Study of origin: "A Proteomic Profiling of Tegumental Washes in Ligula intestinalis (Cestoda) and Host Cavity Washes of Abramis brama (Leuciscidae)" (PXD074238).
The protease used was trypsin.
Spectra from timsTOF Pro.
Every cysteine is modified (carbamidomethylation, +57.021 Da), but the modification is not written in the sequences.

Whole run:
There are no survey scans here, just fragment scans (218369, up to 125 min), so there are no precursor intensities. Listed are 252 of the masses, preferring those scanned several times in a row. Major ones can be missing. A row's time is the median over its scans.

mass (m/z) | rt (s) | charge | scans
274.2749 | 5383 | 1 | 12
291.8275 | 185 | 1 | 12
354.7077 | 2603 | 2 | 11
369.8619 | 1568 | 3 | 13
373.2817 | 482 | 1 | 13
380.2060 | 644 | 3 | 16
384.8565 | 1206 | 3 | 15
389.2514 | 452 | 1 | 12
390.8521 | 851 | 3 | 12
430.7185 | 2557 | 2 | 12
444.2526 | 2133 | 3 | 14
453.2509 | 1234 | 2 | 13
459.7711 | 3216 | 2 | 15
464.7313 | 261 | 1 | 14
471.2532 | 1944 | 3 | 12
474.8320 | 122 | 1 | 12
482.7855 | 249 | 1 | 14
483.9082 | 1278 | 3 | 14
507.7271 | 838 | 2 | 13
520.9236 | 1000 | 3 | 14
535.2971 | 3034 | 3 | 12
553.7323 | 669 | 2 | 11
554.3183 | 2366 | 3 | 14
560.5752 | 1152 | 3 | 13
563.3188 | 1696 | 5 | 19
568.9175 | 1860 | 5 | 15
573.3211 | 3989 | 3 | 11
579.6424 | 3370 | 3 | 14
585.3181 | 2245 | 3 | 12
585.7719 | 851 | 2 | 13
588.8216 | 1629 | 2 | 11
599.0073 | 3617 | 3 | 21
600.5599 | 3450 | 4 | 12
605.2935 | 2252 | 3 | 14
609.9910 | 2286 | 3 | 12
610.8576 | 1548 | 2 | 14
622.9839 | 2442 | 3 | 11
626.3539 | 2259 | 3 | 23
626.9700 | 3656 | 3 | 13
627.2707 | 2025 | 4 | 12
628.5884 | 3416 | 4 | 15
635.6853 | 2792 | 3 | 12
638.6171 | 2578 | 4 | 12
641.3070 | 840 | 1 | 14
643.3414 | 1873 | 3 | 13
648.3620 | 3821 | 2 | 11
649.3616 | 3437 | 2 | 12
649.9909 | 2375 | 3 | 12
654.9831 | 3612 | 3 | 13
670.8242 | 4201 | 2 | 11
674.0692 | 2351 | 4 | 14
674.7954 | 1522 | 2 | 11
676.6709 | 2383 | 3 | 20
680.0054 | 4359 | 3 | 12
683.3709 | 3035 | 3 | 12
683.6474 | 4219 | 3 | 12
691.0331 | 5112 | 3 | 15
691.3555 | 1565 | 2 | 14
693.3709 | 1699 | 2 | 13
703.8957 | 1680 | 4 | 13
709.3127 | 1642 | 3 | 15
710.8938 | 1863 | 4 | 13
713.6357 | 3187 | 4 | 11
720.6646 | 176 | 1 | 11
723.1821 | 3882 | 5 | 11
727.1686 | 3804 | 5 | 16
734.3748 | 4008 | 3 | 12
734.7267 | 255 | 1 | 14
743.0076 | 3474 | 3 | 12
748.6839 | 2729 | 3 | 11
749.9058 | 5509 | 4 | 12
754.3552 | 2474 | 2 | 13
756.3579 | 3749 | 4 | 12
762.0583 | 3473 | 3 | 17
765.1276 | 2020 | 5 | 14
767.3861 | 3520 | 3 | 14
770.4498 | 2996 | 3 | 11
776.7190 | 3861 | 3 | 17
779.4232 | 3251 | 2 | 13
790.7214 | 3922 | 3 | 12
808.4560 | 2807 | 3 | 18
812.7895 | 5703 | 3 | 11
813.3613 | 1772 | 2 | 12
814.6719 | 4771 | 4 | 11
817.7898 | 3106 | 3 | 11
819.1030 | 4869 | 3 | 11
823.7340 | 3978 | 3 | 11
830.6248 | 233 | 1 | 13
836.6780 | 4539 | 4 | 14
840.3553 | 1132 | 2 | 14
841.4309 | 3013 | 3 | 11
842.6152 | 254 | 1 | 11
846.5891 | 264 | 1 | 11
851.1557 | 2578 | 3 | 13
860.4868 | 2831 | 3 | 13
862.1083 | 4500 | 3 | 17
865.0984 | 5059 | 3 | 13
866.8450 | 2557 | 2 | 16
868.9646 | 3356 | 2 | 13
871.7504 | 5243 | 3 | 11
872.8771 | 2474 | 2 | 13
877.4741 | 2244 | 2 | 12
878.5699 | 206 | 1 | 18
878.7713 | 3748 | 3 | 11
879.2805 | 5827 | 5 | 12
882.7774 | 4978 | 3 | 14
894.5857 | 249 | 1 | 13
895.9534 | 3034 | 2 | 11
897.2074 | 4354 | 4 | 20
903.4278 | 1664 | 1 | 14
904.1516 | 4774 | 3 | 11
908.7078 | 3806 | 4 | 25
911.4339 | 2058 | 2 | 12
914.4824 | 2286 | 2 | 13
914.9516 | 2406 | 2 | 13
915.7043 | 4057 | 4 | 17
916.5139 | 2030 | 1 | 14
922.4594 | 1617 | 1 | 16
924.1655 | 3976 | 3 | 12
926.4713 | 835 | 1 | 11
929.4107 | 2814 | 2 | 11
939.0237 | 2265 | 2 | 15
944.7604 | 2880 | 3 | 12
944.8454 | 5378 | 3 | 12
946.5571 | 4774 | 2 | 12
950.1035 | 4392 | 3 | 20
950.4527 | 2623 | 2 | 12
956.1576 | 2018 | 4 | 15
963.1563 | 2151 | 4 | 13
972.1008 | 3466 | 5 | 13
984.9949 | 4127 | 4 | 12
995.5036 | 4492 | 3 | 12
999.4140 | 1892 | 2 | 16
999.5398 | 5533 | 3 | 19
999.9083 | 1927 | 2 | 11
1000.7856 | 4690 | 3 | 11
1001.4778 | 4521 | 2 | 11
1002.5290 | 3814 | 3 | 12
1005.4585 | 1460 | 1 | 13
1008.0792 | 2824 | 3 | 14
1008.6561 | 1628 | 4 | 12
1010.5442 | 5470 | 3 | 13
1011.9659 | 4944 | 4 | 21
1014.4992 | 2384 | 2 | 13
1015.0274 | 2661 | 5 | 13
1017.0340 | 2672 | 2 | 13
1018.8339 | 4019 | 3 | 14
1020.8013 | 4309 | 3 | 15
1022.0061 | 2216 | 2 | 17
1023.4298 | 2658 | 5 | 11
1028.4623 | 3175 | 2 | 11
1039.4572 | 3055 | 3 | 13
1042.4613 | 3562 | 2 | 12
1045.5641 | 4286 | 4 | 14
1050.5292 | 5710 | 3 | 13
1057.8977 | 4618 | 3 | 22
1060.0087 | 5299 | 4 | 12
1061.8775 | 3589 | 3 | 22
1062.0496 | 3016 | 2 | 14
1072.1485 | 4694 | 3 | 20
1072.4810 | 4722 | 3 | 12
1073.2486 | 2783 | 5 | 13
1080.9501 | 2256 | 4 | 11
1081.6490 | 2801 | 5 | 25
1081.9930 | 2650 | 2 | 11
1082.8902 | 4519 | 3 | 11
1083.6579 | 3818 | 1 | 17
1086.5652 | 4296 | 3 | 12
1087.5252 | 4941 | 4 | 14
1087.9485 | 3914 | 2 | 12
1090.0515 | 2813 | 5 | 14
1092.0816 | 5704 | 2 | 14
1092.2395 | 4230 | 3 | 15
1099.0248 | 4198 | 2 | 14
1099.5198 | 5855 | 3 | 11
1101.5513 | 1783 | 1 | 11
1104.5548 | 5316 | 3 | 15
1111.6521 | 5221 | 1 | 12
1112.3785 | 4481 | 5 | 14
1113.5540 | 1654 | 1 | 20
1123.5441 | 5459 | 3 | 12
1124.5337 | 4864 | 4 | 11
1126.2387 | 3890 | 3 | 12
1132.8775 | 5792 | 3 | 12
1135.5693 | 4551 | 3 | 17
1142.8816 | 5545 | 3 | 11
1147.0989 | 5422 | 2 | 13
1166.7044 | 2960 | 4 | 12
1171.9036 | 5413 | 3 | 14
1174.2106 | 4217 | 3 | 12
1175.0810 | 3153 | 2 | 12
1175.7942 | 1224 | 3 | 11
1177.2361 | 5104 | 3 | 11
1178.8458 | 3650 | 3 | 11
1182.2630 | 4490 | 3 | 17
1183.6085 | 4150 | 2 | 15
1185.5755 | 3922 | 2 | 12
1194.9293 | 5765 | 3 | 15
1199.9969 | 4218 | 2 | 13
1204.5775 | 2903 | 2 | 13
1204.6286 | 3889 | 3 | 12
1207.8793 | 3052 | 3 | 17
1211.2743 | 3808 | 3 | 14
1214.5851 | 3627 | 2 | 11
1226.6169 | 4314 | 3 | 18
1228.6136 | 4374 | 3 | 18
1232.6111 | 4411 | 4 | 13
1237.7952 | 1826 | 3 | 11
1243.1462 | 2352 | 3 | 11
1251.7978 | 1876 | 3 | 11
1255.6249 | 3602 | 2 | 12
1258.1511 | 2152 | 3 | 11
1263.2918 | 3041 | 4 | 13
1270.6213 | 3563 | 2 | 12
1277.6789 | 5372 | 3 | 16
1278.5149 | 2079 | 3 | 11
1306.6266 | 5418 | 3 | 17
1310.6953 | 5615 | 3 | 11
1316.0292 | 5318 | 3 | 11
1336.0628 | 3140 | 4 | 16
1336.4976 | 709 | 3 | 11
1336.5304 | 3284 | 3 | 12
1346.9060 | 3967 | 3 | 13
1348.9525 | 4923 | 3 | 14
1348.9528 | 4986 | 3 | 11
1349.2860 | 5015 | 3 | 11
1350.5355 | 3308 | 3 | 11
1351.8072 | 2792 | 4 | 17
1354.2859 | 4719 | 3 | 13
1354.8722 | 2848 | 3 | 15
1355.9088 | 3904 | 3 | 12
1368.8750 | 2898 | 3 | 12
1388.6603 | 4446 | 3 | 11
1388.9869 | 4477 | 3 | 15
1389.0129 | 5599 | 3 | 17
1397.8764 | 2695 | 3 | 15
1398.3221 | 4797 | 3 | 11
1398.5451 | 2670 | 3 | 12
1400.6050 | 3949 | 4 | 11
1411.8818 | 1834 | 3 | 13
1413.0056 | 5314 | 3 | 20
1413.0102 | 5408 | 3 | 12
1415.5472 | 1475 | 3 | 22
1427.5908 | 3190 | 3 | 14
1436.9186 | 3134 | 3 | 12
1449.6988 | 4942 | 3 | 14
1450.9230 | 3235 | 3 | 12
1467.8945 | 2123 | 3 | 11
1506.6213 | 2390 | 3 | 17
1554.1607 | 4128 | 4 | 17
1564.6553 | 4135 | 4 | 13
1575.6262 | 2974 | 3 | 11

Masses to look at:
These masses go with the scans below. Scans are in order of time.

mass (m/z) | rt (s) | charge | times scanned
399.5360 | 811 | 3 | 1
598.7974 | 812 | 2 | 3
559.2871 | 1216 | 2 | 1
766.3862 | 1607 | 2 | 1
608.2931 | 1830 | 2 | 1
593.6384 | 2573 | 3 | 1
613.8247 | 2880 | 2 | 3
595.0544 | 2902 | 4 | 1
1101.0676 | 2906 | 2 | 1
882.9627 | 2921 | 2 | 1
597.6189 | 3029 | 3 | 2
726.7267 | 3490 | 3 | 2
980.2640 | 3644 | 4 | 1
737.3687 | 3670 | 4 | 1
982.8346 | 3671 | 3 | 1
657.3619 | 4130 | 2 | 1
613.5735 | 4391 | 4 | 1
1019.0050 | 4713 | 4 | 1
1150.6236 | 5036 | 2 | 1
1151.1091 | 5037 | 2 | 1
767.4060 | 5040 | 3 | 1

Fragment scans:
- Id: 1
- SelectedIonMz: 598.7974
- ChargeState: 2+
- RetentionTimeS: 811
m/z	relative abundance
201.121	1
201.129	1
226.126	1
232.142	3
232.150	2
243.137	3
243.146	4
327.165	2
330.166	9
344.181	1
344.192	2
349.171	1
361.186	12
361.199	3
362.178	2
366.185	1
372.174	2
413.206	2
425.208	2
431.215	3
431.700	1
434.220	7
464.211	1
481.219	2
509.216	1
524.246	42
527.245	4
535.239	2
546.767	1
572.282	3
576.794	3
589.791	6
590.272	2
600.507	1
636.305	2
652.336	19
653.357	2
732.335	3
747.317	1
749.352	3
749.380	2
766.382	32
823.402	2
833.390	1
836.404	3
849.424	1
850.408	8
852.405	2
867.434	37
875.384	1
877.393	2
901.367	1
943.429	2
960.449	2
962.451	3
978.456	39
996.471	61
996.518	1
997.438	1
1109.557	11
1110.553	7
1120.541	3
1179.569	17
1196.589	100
Leading candidate: SIETNKYEGR
Chance of being right: 0.99
Not ruled out: none close
Matched peaks: y2 at 232.142, y3 at 361.186, y4 at 524.246, y5 at 652.336, y6 at 766.382, y7 at 867.434, y7^2 at 434.220, y8 at 996.471, y9 at 1109.557, b2 at 201.121, b3 at 330.166, b4 at 431.215, b7 at 836.404, y6-NH3 at 749.352, y7-H2O at 849.424, y7-NH3 at 850.408, y7-H2O^2 at 425.208, y8-H2O at 978.456, y9-NH3^2 at 546.767, b4-H2O at 413.206, b5-H2O at 527.245, p-H2O^2 at 589.791, p at 1196.589, internal NK at 243.146, internal IET at 344.181, internal TNK at 344.192, y9 13C at 1110.553

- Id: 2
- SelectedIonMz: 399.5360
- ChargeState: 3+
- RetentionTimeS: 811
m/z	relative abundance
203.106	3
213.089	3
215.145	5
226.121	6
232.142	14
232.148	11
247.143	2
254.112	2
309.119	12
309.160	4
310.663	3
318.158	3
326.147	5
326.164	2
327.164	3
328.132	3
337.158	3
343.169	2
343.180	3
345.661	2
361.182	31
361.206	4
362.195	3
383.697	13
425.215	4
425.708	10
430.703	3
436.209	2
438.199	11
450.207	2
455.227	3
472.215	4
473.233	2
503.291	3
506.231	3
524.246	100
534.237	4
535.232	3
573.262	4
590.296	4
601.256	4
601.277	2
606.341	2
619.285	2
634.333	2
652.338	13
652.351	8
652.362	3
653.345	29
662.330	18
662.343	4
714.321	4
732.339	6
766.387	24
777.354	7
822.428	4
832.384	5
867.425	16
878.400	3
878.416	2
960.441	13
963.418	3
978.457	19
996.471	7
The same neutral mass as scan 1, in a different charge state and at about the same time. Recurring here: that scan's y2, y3, y4, y5, y6, y7 and y8.
Leading candidate: SIETNKYEGR
Chance of being right: 0.99
Not ruled out: none close
Matched peaks: y2 at 232.142, y3 at 361.182, y4 at 524.246, y5 at 652.338, y6 at 766.387, y6^2 at 383.697, y7 at 867.425, y8 at 996.471, y3-H2O at 343.169, y4-H2O at 506.231, y4-NH3^2 at 254.112, y5-H2O at 634.333, y5-NH3^2 at 318.158, y7-H2O^2 at 425.215, y7-NH3^2 at 425.708, y8-H2O at 978.457, internal ETNK at 473.233

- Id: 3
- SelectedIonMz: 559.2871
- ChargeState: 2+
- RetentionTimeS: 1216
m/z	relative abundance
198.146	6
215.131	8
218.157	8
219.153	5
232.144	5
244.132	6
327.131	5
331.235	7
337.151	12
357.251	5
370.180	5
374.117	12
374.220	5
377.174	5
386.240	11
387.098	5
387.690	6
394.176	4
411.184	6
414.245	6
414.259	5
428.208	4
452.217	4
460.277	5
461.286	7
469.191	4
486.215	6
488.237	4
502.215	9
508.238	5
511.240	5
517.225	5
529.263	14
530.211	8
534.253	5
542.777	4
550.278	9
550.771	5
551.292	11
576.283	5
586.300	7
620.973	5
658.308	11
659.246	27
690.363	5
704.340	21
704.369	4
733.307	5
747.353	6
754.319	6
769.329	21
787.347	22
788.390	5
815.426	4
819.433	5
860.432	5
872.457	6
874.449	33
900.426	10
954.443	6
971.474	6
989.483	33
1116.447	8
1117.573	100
Leading candidate: none found

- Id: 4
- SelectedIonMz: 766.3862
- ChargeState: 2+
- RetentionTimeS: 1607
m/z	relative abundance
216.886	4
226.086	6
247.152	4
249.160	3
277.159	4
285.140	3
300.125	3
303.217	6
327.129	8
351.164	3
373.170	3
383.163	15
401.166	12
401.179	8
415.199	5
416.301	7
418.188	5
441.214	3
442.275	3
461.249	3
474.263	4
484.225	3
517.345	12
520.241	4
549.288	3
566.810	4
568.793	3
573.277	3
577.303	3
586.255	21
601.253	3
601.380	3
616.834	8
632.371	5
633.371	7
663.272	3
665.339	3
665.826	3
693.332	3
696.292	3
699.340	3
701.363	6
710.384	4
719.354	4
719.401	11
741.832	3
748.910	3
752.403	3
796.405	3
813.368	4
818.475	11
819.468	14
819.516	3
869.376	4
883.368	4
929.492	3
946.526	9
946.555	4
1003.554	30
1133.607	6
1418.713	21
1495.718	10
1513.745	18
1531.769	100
Leading candidate: (+42.01)-AADTQGQVSDTLKR
Chance of being right: 0.99
Not ruled out: none close
Matched peaks: y2 at 303.217, y3 at 416.301, y4 at 517.345, y5 at 632.371, y6 at 719.401, y7 at 818.475, y8 at 946.526, y9 at 1003.554, y11^2 at 616.834, y13 at 1418.713, b4 at 401.166, b6 at 586.255, b8 at 813.368, y8-NH3 at 929.492, y12-H2O^2 at 665.339, y12-NH3^2 at 665.826, y13-NH3^2 at 701.363, b4-H2O at 383.163, b7-H2O at 696.292, b9-NH3 at 883.368, a4 at 373.170, p at 1531.769

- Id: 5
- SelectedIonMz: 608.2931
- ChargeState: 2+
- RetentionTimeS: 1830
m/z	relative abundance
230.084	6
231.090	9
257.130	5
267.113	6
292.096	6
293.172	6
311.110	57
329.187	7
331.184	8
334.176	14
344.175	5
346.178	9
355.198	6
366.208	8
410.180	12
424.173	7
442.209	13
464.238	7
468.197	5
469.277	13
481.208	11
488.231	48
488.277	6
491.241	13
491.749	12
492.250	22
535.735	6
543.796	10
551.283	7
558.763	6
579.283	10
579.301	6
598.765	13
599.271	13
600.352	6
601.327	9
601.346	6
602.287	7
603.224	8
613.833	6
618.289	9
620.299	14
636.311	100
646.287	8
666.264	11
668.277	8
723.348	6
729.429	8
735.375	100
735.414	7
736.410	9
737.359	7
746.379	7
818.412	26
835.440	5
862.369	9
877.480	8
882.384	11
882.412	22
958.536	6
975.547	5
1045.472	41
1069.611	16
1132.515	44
Leading candidate: AVYM(+15.99)VGSYGPR
Chance of being right: 0.99
Not ruled out: none close
Matched peaks: y3 at 329.187, y4 at 492.250, y5 at 579.283, y6 at 636.311, y7 at 735.375, y8 at 882.412, y9 at 1045.472, b3 at 334.176, b4 at 481.208, y6-H2O at 618.289, y8-CH4SO at 818.412

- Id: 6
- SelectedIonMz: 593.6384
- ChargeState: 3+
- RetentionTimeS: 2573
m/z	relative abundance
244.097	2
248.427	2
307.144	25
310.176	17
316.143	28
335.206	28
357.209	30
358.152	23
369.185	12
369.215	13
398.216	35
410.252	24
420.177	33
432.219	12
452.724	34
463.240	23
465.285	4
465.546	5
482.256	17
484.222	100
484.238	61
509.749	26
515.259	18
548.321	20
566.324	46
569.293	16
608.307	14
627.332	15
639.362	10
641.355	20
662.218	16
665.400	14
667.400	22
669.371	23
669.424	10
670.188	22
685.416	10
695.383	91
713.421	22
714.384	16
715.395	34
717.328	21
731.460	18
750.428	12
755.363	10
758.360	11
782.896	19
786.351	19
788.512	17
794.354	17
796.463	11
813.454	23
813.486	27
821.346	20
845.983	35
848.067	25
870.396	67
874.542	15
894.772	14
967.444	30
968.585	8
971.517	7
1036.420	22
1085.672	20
Leading candidate: TIHLTFVPDEEVGGHK
Chance of being right: 0.99
Not ruled out: none close
Matched peaks: y4 at 398.216, y7 at 755.363, y8 at 870.396, y9 at 967.444, y9^2 at 484.222, y14^2 at 782.896, b4 at 465.285, b5 at 566.324, b6^2 at 357.209, y6-H2O at 608.307, y7-H2O^2 at 369.185, b5-H2O at 548.321, b6-H2O at 695.383

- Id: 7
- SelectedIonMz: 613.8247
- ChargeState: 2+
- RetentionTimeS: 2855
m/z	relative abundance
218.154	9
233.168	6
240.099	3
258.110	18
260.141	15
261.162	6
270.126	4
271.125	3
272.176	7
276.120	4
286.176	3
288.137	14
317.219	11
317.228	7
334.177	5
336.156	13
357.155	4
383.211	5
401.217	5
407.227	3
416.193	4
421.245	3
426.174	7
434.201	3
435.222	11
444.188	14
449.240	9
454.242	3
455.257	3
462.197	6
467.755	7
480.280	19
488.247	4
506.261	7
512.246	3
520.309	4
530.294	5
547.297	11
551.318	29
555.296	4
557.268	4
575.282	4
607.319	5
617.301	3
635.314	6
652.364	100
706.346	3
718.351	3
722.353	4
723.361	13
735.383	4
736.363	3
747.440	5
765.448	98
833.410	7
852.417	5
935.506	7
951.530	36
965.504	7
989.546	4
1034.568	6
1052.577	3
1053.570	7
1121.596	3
Leading candidate: SSTWLTAYVAK
Chance of being right: 0.99
Not ruled out: none close
Matched peaks: y3 at 317.219, y4 at 480.280, y5 at 551.318, y6 at 652.364, y7 at 765.448, y8 at 951.530, y9 at 1052.577, b3 at 276.120, b4 at 462.197, b5 at 575.282, y7-H2O at 747.440, y8-NH3^2 at 467.755, y9-H2O at 1034.568, y10-H2O at 1121.596, b3-H2O at 258.110, b4-H2O at 444.188, b5-H2O at 557.268, a4 at 434.201, internal LTA at 286.176, internal AYV at 334.177, internal TAY at 336.156, internal TWL at 401.217, internal TAYV at 435.222, internal LTAY at 449.240, internal STWL at 488.247

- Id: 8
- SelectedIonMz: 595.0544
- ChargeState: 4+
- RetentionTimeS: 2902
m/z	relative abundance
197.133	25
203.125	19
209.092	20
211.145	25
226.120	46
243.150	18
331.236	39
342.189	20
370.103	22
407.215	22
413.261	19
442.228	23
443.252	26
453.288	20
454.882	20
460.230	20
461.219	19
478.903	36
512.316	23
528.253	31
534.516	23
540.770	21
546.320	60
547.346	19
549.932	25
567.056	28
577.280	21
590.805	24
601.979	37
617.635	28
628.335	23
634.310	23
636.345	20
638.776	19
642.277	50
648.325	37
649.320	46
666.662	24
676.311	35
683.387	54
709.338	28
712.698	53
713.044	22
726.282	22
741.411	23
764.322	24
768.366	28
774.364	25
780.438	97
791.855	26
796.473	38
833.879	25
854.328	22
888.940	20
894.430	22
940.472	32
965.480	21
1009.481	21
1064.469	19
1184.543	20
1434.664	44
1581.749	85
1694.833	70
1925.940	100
Leading candidate: NKPLMVIFHLEDCPHSQALK
Chance of being right: 0.99
Not ruled out: none close
Matched peaks: y3 at 331.236, y5 at 546.320, y6^2 at 342.189, y7 at 780.438, y8 at 940.472, y9^2 at 528.253, y10 at 1184.543, y11^2 at 649.320, y12 at 1434.664, y12^3 at 478.903, y13 at 1581.749, b2 at 243.150, b4 at 453.288, b6 at 683.387, b7 at 796.473, b14 at 1694.833, y12-NH3^2 at 709.338, y15-NH3^2 at 888.940, b2-NH3 at 226.120, p-NH3^4 at 590.805, internal PL at 211.145

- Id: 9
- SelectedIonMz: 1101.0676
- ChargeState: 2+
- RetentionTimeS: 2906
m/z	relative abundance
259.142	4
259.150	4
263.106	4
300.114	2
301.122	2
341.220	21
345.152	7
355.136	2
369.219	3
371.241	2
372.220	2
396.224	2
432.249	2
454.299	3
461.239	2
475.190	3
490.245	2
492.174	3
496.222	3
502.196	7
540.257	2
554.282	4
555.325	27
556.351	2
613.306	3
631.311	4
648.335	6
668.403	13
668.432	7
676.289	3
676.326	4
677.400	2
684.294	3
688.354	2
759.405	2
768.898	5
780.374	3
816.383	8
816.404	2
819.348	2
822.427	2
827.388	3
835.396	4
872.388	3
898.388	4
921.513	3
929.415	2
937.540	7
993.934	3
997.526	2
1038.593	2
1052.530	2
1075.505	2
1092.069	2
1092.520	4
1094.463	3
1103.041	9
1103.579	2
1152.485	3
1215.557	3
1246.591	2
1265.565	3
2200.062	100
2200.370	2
Leading candidate: SATTVTSWSNQTPTALPSVPR
Chance of being right: 0.90
Not ruled out: none close
Matched peaks: y3 at 371.241, y5 at 555.325, y6 at 668.403, y9 at 937.540, y10 at 1038.593, y14-NH3^2 at 768.898, b8-H2O at 816.383, p-H2O^2 at 1092.069

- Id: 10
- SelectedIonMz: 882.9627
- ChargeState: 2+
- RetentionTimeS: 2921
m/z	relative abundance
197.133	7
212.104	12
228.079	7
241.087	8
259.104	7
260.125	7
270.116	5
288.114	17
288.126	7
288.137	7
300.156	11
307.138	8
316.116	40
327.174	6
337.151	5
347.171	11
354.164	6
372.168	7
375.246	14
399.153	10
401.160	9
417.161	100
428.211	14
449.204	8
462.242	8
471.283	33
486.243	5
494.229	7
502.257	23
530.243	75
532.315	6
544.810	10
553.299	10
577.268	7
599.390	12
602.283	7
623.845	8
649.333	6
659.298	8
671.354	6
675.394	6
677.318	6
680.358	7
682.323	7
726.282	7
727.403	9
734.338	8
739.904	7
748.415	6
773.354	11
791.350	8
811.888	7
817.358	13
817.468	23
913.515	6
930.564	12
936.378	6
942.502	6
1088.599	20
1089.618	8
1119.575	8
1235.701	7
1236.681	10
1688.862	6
Leading candidate: TGEEIFGTISMK(+14.02)PNVK
Chance of being right: 0.35
Not ruled out: something else (prob. 0.65)
Matched peaks: y5 at 599.390, y7 at 817.468, y10 at 1088.599, y10^2 at 544.810, y11 at 1235.701, b3 at 288.114, b4 at 417.161, b5 at 530.243, b6 at 677.318, b7 at 734.338, y8-NH3 at 913.515, b4-H2O at 399.153, b6-H2O at 659.298, b8-H2O at 817.358, a3 at 260.125, internal PN at 212.104, internal GEE at 316.116

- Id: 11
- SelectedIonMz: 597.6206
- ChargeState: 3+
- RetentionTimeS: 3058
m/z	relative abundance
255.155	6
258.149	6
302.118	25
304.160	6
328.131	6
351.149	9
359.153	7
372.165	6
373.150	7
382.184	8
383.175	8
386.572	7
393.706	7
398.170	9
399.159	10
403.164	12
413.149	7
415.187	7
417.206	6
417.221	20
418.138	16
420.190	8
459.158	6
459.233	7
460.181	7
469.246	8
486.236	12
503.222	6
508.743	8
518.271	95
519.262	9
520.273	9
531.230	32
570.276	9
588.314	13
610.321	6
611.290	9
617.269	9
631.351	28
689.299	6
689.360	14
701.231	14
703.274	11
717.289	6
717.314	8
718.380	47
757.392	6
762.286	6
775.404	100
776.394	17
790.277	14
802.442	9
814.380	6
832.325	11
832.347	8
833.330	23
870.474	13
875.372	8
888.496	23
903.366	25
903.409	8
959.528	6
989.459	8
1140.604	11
Leading candidate: ICEQWDALGSLTQNR
Chance of being right: 0.99
Not ruled out: none close
Matched peaks: y3 at 417.221, y4 at 518.271, y5 at 631.351, y6 at 718.380, y7 at 775.404, y8 at 888.496, y9 at 959.528, b3 at 403.164, b4 at 531.230, b5 at 717.314, b6 at 832.325, b7 at 903.366, y7-H2O at 757.392, y8-H2O at 870.474, a7 at 875.372, internal WDA at 373.150, internal CEQ at 418.138, internal WDAL at 486.236

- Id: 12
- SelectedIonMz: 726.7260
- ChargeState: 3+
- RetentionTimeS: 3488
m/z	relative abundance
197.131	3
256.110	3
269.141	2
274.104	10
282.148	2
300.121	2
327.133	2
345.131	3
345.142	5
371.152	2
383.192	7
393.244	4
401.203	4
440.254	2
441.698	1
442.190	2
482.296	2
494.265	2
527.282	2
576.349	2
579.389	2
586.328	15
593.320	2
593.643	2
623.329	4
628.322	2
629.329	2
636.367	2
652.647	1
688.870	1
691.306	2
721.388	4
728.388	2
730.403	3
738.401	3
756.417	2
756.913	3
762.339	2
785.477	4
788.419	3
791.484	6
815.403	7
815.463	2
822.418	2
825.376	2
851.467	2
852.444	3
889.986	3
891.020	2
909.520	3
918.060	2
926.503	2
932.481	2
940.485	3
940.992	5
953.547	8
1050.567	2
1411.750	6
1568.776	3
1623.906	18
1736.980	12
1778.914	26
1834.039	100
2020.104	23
Leading candidate: SADAPLVVRPD(+14.02)SGNPLDTVLK
Chance of being right: 0.30
Not ruled out: SADAPLVVR(+14.02)PDSGNPLDTVLK (prob. 0.05); something else (prob. 0.65)
These differ only in where the modification sits.
Matched peaks under the best match: y7 at 785.477, y7^2 at 393.244, y15 at 1623.906, y16 at 1736.980, y17 at 1834.039, y19 at 2020.104, b3 at 274.104, b4 at 345.142, b5 at 442.190, b9 at 909.520, b4-H2O at 327.133

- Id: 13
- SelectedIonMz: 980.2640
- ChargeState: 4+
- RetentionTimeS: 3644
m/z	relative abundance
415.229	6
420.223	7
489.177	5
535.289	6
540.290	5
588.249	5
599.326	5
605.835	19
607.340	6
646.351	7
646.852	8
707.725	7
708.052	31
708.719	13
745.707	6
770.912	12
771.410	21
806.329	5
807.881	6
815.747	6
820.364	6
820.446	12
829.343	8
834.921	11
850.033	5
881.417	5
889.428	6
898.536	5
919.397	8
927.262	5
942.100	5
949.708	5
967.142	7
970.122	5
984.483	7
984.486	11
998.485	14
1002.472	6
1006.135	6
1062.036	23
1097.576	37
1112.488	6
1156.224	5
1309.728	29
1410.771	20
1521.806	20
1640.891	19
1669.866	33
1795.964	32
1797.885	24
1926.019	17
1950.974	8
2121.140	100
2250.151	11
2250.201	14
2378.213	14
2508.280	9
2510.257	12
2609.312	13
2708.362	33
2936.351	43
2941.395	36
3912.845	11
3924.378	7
Leading candidate: KGASAPWTGQIIVTEEEPVEGVVP(+15.99)GRPQELSVIEATK
Chance of being right: 0.35
Not ruled out: something else (prob. 0.65)
Matched peaks: y14^2 at 770.912, y15^2 at 820.446, y17 at 1795.964, y17^3 at 599.326, y20 at 2121.140, y20^3 at 707.725, y21 at 2250.201, y23 at 2508.280, y24 at 2609.312, y25 at 2708.362, b5 at 415.229, b10 at 984.486, b11 at 1097.576, b12^2 at 605.835, b13 at 1309.728, b14 at 1410.771, b16^2 at 834.921, b17 at 1797.885, b20^2 at 1062.036, b23 at 2378.213, b11-H2O^2 at 540.290, b13-H2O^2 at 646.351, b13-NH3^2 at 646.852, b15-H2O at 1521.806, internal TEEE at 489.177, y14^2 13C at 771.410

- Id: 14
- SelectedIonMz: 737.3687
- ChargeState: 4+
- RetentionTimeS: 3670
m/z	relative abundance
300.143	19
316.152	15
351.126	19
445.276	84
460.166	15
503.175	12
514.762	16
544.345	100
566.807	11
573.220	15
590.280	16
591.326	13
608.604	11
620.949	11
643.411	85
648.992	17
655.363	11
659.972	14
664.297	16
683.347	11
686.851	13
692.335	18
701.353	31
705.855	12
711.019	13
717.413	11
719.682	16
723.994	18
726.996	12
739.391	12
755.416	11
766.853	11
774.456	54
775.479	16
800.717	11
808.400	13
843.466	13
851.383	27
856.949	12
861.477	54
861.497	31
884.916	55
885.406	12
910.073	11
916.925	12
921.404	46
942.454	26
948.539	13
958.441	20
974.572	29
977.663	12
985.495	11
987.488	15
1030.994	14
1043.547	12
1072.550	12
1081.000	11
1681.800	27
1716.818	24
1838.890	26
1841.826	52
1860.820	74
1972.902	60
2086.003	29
Leading candidate: IAHSITAQDHQPTPDSCILSMVVGQLK
Chance of being right: 0.60
Not ruled out: something else (prob. 0.40)
Matched peaks: y4 at 445.276, y5 at 544.345, y6 at 643.411, y7 at 774.456, y8 at 861.477, y9 at 974.572, b18 at 1972.902, b19 at 2086.003, y8-H2O at 843.466, b13-NH3^2 at 692.335, b16-H2O at 1681.800, b17-H2O at 1841.826, b17-H2O^2 at 921.404

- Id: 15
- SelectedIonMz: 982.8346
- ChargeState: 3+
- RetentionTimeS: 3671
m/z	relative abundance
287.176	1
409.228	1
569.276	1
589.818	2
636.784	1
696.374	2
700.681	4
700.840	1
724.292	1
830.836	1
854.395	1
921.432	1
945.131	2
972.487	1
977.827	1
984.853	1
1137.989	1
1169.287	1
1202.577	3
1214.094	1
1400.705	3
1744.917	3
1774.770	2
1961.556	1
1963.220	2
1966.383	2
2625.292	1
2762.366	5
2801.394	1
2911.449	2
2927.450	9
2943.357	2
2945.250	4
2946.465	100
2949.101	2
Leading candidate: IAHSITAQDHQPTPDSCILSMVVGQLK
Chance of being right: 0.60
Not ruled out: something else (prob. 0.40)
Matched peaks: y16 at 1744.917, y24 at 2625.292, y25 at 2762.366, y26^3 at 945.131, b11 at 1202.577, b13 at 1400.705, b13^2 at 700.840, b17-H2O^2 at 921.432, p at 2946.465

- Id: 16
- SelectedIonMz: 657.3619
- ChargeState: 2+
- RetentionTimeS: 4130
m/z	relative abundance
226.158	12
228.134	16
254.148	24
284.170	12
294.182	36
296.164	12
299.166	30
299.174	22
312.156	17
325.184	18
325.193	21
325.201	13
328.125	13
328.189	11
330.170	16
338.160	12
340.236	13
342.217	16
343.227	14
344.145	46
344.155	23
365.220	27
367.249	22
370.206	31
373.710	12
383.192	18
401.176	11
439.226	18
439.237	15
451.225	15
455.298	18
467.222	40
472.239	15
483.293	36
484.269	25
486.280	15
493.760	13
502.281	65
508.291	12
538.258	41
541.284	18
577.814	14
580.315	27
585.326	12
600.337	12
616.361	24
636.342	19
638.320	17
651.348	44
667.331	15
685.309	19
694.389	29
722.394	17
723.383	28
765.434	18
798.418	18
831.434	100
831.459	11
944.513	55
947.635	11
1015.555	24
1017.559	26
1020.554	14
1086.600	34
Leading candidate: GGLAALSELHAFK
Chance of being right: 0.99
Not ruled out: none close
Matched peaks: y2 at 294.182, y3 at 365.220, y4 at 502.281, y7 at 831.434, y8 at 944.513, y9 at 1015.555, y9^2 at 508.291, y10 at 1086.600, y11^2 at 600.337, b3 at 228.134, b4 at 299.174, b5 at 370.206, b6 at 483.293, b11 at 1020.554, y4-H2O at 484.269, a5 at 342.217, a6 at 455.298, internal SELH at 467.222

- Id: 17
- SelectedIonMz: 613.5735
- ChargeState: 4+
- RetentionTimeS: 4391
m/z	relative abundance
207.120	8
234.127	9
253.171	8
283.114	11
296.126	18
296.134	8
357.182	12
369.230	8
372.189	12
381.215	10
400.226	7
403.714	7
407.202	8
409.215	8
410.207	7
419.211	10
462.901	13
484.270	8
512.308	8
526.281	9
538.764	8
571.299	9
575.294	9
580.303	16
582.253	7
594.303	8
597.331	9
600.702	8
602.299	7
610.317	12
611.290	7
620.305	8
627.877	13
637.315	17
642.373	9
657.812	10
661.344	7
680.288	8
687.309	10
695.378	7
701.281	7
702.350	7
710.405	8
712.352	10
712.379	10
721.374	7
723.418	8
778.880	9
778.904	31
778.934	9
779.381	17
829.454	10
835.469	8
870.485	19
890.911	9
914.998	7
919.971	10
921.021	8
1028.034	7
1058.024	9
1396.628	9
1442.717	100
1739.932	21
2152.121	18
Leading candidate: no confident match

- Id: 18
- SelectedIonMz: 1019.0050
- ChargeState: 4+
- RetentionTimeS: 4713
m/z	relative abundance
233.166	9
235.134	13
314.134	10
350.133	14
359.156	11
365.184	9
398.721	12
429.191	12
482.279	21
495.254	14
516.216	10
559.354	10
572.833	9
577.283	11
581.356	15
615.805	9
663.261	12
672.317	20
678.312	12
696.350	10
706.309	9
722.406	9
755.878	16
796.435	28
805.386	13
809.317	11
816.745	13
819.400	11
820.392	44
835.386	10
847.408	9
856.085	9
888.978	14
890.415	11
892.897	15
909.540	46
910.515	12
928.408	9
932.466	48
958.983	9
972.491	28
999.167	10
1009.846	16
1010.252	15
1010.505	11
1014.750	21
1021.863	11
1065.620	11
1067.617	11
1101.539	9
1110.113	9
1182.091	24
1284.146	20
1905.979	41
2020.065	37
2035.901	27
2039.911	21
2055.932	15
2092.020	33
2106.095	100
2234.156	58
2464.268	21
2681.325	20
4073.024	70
Leading candidate: (+42.01)-SDEGKLFIGGLSFDTTEQSLEDAFSKYGVITNVHVAR
Chance of being right: 0.90
Not ruled out: none close
Matched peaks: y4 at 482.279, y5 at 581.356, y7 at 796.435, y7^2 at 398.721, y8 at 909.540, y10 at 1065.620, y13^2 at 722.406, y16^2 at 888.978, y17 at 1905.979, y19 at 2106.095, y20 at 2234.156, y21^2 at 1182.091, y22 at 2464.268, y27^3 at 1009.846, b6 at 672.317, b7 at 819.400, b8 at 932.466, b9^2 at 495.254, b15^2 at 805.386, b16-NH3^2 at 847.408, p-NH3^4 at 1014.750, p at 4073.024, internal SFD at 350.133, internal TEQ at 359.156

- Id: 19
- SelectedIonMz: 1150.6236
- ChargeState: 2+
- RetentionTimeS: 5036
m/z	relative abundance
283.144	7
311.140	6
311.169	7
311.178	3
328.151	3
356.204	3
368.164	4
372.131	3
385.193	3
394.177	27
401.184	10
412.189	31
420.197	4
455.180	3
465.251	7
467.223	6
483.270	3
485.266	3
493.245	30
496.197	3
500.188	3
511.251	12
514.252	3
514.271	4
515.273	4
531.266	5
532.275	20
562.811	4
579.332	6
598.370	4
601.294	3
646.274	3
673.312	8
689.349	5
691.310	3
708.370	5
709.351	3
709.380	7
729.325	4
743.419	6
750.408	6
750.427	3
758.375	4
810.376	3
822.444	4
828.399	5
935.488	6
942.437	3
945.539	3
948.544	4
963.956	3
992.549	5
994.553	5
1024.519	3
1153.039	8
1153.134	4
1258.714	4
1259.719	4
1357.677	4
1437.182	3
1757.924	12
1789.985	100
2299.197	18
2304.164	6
Leading candidate: YFTVPGYTIPILNIEVSAFR
Chance of being right: 0.90
Not ruled out: none close
Matched peaks: y5 at 579.332, y6 at 708.370, y8 at 935.488, y11 at 1258.714, y16 at 1789.985, b2 at 311.140, b3 at 412.189, b4 at 511.251, b7 at 828.399, b3-H2O at 394.177, b4-H2O at 493.245, b7-H2O at 810.376, b9-H2O at 1024.519, a2 at 283.144, internal PGYTI at 532.275, y11 13C at 1259.719

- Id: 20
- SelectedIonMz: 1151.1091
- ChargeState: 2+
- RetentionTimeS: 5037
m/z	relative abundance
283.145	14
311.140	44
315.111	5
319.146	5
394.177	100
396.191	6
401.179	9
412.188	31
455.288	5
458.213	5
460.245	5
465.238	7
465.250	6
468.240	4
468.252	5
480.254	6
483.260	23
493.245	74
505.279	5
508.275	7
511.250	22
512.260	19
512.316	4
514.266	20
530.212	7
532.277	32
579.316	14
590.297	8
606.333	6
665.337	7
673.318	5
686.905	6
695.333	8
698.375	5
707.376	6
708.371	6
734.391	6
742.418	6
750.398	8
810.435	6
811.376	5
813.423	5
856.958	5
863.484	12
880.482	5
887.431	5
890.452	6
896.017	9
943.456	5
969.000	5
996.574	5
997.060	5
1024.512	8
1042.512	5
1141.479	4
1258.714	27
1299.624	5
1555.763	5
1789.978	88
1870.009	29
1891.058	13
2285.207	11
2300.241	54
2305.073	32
Leading candidate: YFTVPGYTIPILNIEVSAFR with an M+1 precursor
Chance of being right: 0.90
Not ruled out: none close
Matched peaks: y4 at 480.254, y5 at 579.316, y6 at 708.371, y11 at 1258.714, y16 at 1789.978, b2 at 311.140, b3 at 412.188, b4 at 511.250, b6 at 665.337, b9 at 1042.512, b3-H2O at 394.177, b4-H2O at 493.245, b5-H2O at 590.297, b9-H2O at 1024.512, a2 at 283.145, a4 at 483.260, p at 2300.241, internal PGYTI at 532.277

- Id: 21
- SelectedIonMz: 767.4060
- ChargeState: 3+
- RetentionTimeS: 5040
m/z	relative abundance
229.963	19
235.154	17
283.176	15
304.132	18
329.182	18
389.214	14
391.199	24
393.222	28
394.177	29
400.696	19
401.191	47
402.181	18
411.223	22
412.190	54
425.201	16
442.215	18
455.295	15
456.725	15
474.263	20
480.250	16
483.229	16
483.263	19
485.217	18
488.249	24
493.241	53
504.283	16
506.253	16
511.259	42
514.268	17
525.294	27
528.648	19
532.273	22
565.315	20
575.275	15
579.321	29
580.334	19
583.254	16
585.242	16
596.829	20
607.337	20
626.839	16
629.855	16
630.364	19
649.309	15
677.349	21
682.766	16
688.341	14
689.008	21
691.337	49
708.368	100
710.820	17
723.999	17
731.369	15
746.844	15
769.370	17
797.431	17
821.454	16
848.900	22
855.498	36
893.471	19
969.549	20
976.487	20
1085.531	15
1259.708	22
The same neutral mass as scan 19, in a different charge state and at about the same time. Shared peaks include scan 19's b3, b4, y5 and y6.
Leading candidate: YFTVPGYTIPILNIEVSAFR
Chance of being right: 0.90
Not ruled out: none close
Matched peaks: y3 at 393.222, y4 at 480.250, y5 at 579.321, y6 at 708.368, y7 at 821.454, y7^2 at 411.223, y11^2 at 629.855, b3 at 412.190, b4 at 511.259, y6-NH3 at 691.337, b3-H2O at 394.177, b4-H2O at 493.241, internal PGYTI at 532.273

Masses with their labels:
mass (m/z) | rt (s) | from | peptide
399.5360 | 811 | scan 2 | SIETNKYEGR
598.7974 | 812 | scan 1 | SIETNKYEGR
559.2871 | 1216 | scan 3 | not assigned
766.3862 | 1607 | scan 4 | (+42.01)-AADTQGQVSDTLKR
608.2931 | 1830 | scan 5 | AVYM(+15.99)VGSYGPR
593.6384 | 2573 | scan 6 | TIHLTFVPDEEVGGHK
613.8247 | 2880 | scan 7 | SSTWLTAYVAK
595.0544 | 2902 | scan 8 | NKPLMVIFHLEDCPHSQALK
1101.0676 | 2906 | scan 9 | SATTVTSWSNQTPTALPSVPR
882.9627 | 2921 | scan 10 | TGEEIFGTISMK(+14.02)PNVK (only a guess)
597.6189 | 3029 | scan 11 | ICEQWDALGSLTQNR
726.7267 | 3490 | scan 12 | SADAPLVVRPD(+14.02)SGNPLDTVLK (only a guess)
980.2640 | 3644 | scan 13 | KGASAPWTGQIIVTEEEPVEGVVP(+15.99)GRPQELSVIEATK (only a guess)
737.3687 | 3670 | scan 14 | IAHSITAQDHQPTPDSCILSMVVGQLK (uncertain)
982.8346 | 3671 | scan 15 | IAHSITAQDHQPTPDSCILSMVVGQLK (uncertain)
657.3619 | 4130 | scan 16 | GGLAALSELHAFK
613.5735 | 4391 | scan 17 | not assigned
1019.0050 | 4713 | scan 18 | (+42.01)-SDEGKLFIGGLSFDTTEQSLEDAFSKYGVITNVHVAR
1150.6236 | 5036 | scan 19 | YFTVPGYTIPILNIEVSAFR
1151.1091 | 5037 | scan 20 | YFTVPGYTIPILNIEVSAFR with an M+1 precursor
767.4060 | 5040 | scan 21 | YFTVPGYTIPILNIEVSAFR